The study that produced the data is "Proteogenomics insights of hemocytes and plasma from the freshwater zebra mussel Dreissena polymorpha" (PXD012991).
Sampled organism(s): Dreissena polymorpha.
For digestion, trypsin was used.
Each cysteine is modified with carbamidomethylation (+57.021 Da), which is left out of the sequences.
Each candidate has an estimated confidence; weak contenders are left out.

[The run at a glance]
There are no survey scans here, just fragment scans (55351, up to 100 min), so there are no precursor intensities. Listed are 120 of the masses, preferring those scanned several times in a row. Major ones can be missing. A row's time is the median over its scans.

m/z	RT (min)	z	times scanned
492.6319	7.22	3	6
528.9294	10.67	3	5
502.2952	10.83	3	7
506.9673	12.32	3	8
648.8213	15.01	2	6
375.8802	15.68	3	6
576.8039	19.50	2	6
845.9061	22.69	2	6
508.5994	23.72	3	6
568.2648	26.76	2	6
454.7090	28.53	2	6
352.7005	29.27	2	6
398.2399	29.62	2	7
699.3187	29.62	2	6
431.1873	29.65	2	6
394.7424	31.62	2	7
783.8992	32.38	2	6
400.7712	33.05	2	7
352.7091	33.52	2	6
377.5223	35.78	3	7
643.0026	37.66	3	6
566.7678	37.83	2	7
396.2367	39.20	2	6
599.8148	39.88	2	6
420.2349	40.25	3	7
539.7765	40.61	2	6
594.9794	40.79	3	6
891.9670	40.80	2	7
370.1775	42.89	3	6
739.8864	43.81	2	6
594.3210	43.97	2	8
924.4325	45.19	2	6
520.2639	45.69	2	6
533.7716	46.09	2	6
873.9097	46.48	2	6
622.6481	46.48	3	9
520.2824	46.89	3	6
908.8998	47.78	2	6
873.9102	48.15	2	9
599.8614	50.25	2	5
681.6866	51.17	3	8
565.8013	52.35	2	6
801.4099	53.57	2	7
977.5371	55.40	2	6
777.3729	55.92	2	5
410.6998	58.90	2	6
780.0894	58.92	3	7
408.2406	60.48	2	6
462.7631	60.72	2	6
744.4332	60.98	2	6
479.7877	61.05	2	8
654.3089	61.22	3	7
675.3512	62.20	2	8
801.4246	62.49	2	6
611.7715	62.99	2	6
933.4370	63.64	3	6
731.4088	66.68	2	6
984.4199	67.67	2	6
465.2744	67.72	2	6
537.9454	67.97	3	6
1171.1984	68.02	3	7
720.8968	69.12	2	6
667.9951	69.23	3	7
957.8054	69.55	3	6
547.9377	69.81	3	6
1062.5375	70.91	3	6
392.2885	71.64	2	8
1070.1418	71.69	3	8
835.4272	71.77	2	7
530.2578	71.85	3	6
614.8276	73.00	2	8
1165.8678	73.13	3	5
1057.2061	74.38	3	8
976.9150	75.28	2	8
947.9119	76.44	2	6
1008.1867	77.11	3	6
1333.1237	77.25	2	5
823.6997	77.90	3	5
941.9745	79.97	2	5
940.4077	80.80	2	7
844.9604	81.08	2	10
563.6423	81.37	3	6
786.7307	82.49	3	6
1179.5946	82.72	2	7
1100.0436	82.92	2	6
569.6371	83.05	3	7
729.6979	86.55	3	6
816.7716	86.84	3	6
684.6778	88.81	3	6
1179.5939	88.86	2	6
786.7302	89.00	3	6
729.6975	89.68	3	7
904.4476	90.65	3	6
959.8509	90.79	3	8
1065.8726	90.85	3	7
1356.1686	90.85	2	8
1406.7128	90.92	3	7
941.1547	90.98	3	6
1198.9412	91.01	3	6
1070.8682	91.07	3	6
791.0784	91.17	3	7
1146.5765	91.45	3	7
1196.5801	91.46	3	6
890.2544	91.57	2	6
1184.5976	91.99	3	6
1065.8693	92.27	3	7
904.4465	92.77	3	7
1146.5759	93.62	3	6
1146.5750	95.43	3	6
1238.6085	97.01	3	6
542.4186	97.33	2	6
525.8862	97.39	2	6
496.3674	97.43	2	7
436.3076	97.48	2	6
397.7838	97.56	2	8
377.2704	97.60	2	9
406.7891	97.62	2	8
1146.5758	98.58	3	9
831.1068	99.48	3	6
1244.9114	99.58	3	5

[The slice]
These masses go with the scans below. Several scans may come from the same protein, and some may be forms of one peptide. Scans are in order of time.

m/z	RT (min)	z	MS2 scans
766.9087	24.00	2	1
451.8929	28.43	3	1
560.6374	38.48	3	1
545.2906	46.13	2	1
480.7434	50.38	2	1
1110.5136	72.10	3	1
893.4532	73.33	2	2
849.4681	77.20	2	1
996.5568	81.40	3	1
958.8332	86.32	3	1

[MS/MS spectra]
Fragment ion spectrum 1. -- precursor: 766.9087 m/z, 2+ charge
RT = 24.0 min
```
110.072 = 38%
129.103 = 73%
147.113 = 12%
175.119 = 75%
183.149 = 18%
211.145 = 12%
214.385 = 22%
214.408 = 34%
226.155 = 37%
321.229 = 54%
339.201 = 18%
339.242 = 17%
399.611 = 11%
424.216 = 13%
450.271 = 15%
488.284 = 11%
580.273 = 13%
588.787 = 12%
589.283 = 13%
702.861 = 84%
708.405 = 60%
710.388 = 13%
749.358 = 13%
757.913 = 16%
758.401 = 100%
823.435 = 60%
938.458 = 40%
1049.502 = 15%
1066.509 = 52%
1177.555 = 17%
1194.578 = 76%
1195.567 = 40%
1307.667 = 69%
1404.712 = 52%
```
Call: KPLQQDDLYKER
Confidence in the match: 99%
Protein: Amine oxidase domain-containing protein (DPMN_036976, A0A9D4MCL2)
Fragment annotation: 175.119: y1, 708.405: y5, 823.435: y6, 938.458: y7, 1066.509: y8, 1194.578: y9, 1307.667: y10, 1404.712: y11, 702.861: y11^2+, 226.155: b2, 339.242: b3, 710.388: b6, 1049.502: y8-NH3, 1177.555: y9-NH3, 588.787: y9-H2O^2+, 589.283: y9-NH3^2+, 321.229: b3-H2O, 450.271: b4-NH3, 757.913: p-H2O^2+, 758.401: p-NH3^2+, 183.149: internal PL-CO, 211.145: internal PL, 339.201: internal PLQ

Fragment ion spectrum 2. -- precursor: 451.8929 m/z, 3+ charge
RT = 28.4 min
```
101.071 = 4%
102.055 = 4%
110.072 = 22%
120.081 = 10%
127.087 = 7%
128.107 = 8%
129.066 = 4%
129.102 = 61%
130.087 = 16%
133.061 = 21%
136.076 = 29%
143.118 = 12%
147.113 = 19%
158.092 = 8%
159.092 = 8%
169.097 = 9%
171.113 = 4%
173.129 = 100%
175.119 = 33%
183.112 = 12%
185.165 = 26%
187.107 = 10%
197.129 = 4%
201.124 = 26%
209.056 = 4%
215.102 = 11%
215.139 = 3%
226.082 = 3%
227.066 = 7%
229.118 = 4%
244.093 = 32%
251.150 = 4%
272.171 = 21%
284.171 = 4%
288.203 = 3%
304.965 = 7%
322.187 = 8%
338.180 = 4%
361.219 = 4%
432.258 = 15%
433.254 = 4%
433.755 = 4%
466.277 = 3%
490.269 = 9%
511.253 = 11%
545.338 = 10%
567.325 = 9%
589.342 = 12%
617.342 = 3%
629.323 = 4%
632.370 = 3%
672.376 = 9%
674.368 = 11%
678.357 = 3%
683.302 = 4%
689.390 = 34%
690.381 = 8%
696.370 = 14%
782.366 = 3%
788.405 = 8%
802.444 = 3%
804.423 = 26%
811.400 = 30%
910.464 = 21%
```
Call: SLDQVDETYRK
Confidence in the match: 99%
Protein: Exocyst complex component Sec6 (DPMN_183114, A0A9D4DH04)
Fragment annotation: 147.113: y1, 466.277: y3, 567.325: y4, 284.171: y4^2+, 696.370: y5, 811.400: y6, 910.464: y7, 201.124: b2, 129.102: y1-H2O, 130.087: y1-NH3, 678.357: y5-H2O, 511.253: y8-NH3^2+, 183.112: b2-H2O, 173.129: a2, 101.071: imm Q, 102.055: imm E, 136.076: imm Y

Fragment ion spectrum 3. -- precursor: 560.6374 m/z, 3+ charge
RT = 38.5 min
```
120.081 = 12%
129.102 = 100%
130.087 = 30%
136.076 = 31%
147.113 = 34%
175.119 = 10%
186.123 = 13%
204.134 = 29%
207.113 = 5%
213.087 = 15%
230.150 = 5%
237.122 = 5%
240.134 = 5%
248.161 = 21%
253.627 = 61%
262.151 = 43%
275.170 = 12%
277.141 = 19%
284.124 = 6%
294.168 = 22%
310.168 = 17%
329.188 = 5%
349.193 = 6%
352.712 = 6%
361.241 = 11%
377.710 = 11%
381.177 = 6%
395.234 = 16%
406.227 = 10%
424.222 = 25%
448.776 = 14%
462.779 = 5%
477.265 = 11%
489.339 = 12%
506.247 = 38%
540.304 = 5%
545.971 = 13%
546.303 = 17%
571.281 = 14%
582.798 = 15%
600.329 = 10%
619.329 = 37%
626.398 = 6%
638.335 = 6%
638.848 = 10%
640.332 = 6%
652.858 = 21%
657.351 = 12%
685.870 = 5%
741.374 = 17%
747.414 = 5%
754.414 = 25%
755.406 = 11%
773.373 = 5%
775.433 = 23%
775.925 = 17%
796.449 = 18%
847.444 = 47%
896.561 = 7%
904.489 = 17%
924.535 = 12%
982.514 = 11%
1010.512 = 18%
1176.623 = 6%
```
Call: EKQQAIAGITYAASTK
Confidence in the match: 99%
Protein: Amine oxidase domain-containing protein (DPMN_036976, A0A9D4MCL2)
Fragment annotation: 147.113: y1, 248.161: y2, 406.227: y4, 477.265: y5, 640.332: y6, 741.374: y7, 982.514: y10, 775.925: y15^2+, 129.102: y1-H2O, 130.087: y1-NH3, 638.848: y13-H2O^2+, 240.134: b2-H2O, 230.150: a2, 136.076: imm Y

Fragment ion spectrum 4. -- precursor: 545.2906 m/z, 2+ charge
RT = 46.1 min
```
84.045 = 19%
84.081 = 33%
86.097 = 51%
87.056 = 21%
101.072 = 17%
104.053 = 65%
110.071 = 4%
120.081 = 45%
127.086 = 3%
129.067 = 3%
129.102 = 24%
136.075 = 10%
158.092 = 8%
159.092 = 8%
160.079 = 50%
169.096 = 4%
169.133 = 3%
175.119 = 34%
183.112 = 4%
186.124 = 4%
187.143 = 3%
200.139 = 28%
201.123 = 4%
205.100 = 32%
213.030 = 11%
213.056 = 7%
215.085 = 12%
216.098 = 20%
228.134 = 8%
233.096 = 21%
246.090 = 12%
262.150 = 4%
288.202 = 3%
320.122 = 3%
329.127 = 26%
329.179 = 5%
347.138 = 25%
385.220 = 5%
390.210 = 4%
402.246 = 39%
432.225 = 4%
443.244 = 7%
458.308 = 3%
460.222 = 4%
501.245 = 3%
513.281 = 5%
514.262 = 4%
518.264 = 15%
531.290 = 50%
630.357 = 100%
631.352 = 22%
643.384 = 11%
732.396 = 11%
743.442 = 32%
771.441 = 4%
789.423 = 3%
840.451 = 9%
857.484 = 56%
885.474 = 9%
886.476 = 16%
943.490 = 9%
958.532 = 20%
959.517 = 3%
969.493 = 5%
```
Call: MTNIVEGGLR
Confidence in the match: 99%
Protein: Amine oxidase domain-containing protein (DPMN_036976, A0A9D4MCL2)
Fragment annotation: 175.119: y1, 288.202: y2, 402.246: y4, 531.290: y5, 630.357: y6, 743.442: y7, 857.484: y8, 958.532: y9, 233.096: b2, 347.138: b3, 460.222: b4, 158.092: y1-NH3, 385.220: y4-NH3, 513.281: y5-H2O, 514.262: y5-NH3, 840.451: y8-NH3, 215.085: b2-H2O, 329.127: b3-H2O, 205.100: a2, 432.225: a4, 200.139: internal NI-CO, 216.098: internal TN, 228.134: internal NI, 84.045: imm E-H2O, 86.097: imm L/I, 87.056: imm N, 104.053: imm M

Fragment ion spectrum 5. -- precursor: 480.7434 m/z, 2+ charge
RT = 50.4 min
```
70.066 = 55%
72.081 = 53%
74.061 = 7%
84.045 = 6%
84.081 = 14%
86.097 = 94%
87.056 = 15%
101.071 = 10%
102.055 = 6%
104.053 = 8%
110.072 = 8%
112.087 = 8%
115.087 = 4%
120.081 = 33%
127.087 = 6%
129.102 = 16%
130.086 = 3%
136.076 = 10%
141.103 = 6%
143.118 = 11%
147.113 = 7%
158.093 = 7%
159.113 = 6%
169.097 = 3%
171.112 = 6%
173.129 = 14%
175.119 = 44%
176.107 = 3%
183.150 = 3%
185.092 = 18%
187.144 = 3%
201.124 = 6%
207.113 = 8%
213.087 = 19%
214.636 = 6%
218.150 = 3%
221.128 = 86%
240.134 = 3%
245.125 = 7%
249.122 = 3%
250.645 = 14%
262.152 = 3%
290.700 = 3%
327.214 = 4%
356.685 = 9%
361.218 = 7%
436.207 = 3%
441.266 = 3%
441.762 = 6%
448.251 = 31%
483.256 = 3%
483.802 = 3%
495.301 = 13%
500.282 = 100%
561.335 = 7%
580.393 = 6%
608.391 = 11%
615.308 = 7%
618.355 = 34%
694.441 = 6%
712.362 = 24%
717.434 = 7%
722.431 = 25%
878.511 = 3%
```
Call: TFPDPIDR
Confidence in the match: 90%
Protein: Uncharacterized protein (DPMN_045065, A0A9D4I114)
Fragment annotation: 175.119: y1, 500.282: y4, 250.645: y4^2+, 615.308: y5, 712.362: y6, 356.685: y6^2+, 249.122: b2, 158.093: y1-NH3, 483.256: y4-NH3, 74.061: a1, 221.128: a2, 185.092: internal PD-CO, 213.087: internal PD, 70.066: imm P, 86.097: imm L/I, 112.087: imm R-NH3, 120.081: imm F

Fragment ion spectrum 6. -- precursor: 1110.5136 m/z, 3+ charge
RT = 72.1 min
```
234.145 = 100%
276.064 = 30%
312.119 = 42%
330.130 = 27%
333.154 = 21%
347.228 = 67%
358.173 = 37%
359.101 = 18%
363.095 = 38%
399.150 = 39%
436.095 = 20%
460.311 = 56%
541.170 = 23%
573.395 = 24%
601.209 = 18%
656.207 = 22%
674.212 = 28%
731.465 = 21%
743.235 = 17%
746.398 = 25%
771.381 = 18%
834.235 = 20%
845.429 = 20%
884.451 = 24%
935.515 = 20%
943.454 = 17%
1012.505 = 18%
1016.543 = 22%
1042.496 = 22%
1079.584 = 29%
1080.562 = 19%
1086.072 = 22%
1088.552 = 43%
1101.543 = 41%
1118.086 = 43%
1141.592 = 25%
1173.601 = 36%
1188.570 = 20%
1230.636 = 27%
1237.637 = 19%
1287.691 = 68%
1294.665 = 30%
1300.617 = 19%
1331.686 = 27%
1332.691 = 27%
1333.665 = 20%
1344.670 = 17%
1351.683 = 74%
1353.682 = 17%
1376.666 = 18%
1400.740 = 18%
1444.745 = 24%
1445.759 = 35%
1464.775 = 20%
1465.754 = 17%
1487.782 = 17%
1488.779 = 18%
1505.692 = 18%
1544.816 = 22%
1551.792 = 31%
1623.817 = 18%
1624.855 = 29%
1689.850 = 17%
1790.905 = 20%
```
Call: none found

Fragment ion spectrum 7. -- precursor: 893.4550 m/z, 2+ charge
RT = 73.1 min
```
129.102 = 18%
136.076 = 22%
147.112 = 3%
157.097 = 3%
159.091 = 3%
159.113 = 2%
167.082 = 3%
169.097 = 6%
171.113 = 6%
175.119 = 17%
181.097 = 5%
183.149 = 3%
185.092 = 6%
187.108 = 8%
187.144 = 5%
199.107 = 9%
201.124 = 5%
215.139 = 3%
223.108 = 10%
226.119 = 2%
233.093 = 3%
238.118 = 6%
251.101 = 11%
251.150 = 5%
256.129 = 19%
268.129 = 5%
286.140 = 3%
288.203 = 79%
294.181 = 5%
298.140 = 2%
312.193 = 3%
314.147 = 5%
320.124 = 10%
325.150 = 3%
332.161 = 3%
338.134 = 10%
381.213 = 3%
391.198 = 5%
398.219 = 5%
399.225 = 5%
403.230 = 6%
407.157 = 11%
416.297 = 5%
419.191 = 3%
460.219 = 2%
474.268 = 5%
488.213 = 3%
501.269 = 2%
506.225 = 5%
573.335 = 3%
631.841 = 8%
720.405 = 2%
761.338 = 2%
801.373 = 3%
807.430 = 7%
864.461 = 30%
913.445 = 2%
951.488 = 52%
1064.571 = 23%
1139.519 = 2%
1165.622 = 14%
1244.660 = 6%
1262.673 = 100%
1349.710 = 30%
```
Call: VSSYSPTLSGSFVADLR
Confidence in the match: 99%
Protein: Amine oxidase domain-containing protein (DPMN_036976, A0A9D4MCL2)
Fragment annotation: 175.119: y1, 288.203: y2, 403.230: y3, 474.268: y4, 573.335: y5, 720.405: y6, 807.430: y7, 864.461: y8, 951.488: y9, 1064.571: y10, 1165.622: y11, 1262.673: y12, 631.841: y12^2+, 1349.710: y13, 187.108: b2, 1244.660: y12-H2O, 169.097: b2-H2O, 256.129: b3-H2O, 419.191: b4-H2O, 506.225: b5-H2O, 159.113: a2, 157.097: internal SP-CO, 167.082: internal SP-H2O, 171.113: internal VA, 181.097: internal PT-H2O, 185.092: internal SP, 187.144: internal TL-CO, 199.107: internal PT, 201.124: internal LS, 215.139: internal TL, 223.108: internal SY-CO, 233.093: internal SY-H2O, 251.101: internal SY, 268.129: internal SPT-H2O, 286.140: internal SPT, 294.181: internal PTL-H2O, 312.193: internal PTL, 320.124: internal SSY-H2O, 338.134: internal SSY, 391.198: internal GSFV, 399.225: internal SPTL, 136.076: imm Y

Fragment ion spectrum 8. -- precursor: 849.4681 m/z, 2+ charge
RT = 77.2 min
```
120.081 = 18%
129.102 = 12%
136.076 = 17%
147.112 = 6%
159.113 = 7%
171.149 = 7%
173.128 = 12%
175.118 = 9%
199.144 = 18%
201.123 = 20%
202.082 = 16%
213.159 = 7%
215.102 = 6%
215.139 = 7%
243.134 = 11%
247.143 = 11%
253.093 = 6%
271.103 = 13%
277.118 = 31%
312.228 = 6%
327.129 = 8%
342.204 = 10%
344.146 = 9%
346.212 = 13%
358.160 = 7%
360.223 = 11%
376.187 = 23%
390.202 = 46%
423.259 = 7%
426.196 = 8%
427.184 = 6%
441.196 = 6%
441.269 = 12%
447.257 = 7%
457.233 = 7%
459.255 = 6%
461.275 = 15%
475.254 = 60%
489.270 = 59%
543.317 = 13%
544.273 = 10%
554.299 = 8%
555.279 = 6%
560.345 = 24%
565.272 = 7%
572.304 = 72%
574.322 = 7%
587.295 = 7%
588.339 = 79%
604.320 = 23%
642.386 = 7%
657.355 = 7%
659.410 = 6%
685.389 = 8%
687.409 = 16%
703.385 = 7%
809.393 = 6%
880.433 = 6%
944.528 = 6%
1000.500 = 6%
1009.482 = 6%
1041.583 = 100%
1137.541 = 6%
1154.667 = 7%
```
Call: TVVDELPGAIVPFQGR
Confidence in the match: 90%
Protein: Splicing factor 3B subunit 3 (DPMN_172961, A0A9D4IF30)
Fragment annotation: 175.118: y1, 604.320: y5, 703.385: y6, 944.528: y9, 1041.583: y10, 1154.667: y11, 201.123: b2, 587.295: y5-NH3, 173.128: a2, 344.146: internal VDE, 358.160: internal DEL, 120.081: imm F

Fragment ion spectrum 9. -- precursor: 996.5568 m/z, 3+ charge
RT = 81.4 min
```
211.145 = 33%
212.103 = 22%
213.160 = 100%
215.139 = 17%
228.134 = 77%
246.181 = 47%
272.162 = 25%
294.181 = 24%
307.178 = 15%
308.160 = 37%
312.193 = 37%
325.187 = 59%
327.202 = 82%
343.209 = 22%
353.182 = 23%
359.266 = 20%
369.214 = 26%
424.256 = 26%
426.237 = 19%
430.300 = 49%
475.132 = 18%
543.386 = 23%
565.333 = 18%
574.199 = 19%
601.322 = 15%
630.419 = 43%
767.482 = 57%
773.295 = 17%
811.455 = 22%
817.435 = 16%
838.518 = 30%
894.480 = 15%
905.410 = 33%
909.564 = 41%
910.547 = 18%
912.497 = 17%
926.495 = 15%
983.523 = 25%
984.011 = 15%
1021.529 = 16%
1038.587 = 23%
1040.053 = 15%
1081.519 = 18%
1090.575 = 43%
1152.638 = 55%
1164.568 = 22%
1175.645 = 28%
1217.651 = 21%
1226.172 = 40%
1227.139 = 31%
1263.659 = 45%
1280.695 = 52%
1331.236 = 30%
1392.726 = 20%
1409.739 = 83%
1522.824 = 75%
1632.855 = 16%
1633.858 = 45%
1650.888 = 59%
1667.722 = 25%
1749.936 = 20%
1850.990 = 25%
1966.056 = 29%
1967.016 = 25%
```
Call: VINPITGLTLDTVQLEQNEAAHSIAIVK
Confidence in the match: 99%
Protein: Splicing factor 3B subunit 3 (DPMN_172961, A0A9D4IF30)
Fragment annotation: 246.181: y2, 359.266: y3, 430.300: y4, 543.386: y5, 630.419: y6, 767.482: y7, 838.518: y8, 909.564: y9, 1038.587: y10, 1152.638: y11, 1280.695: y12, 1409.739: y13, 1522.824: y14, 1650.888: y15, 1749.936: y16, 1850.990: y17, 1966.056: y18, 983.523: y18^2+, 1040.053: y19^2+, 1090.575: y20^2+, 1175.645: y22^2+, 1226.172: y23^2+, 1331.236: y25^2+, 213.160: b2, 327.202: b3, 424.256: b4, 1263.659: y12-NH3, 1392.726: y13-NH3, 1632.855: y15-H2O, 1633.858: y15-NH3, 817.435: y15-NH3^2+, 1217.651: y23-NH3^2+, 211.145: internal PI, 212.103: internal NP, 215.139: internal IT, 228.134: internal IN, 272.162: internal ITG, 294.181: internal PIT-H2O, 312.193: internal PIT, 325.187: internal INP, 369.214: internal PITG, 426.237: internal NPIT

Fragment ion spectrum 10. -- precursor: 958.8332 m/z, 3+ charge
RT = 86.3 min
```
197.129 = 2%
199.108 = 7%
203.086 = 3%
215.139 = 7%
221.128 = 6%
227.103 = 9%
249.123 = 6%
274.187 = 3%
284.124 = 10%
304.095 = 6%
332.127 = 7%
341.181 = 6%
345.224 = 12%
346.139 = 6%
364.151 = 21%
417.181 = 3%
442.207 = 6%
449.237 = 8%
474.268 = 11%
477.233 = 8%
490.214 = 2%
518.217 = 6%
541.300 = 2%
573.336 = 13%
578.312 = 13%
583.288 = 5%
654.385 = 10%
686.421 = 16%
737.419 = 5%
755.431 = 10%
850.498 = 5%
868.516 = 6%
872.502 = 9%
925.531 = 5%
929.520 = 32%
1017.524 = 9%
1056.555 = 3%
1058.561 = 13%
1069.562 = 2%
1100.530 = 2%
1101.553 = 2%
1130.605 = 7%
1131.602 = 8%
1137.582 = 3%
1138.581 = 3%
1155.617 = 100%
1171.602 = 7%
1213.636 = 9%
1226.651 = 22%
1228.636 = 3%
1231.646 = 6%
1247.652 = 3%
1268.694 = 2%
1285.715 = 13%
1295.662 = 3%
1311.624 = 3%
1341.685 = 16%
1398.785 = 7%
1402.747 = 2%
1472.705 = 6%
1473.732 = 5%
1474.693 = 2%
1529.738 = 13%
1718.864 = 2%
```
Call: no reliable match

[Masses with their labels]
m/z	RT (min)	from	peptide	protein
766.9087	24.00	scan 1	KPLQQDDLYKER	Amine oxidase domain-containing protein (A0A9D4MCL2)
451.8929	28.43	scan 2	SLDQVDETYRK	Exocyst complex component Sec6 (A0A9D4DH04)
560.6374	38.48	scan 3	EKQQAIAGITYAASTK	Amine oxidase domain-containing protein (A0A9D4MCL2)
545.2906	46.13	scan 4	MTNIVEGGLR	Amine oxidase domain-containing protein (A0A9D4MCL2)
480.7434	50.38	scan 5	TFPDPIDR	Uncharacterized protein (A0A9D4I114)
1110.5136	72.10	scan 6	unlabelled	-
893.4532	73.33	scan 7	VSSYSPTLSGSFVADLR	Amine oxidase domain-containing protein (A0A9D4MCL2)
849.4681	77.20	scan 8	TVVDELPGAIVPFQGR	Splicing factor 3B subunit 3 (A0A9D4IF30)
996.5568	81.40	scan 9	VINPITGLTLDTVQLEQNEAAHSIAIVK	Splicing factor 3B subunit 3 (A0A9D4IF30)
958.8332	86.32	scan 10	unlabelled	-

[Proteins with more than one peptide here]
- Scans 1, 3, 4 and 7: 4 peptides of Amine oxidase domain-containing protein (DPMN_036976, A0A9D4MCL2). These scans cover residues 40-61, 284-300 and 402-417 of its 584 residues.
- Scans 8 and 9: 2 peptides of Splicing factor 3B subunit 3 (DPMN_172961, A0A9D4IF30). These scans cover residues 868-895 and 942-957 of its 1216 residues.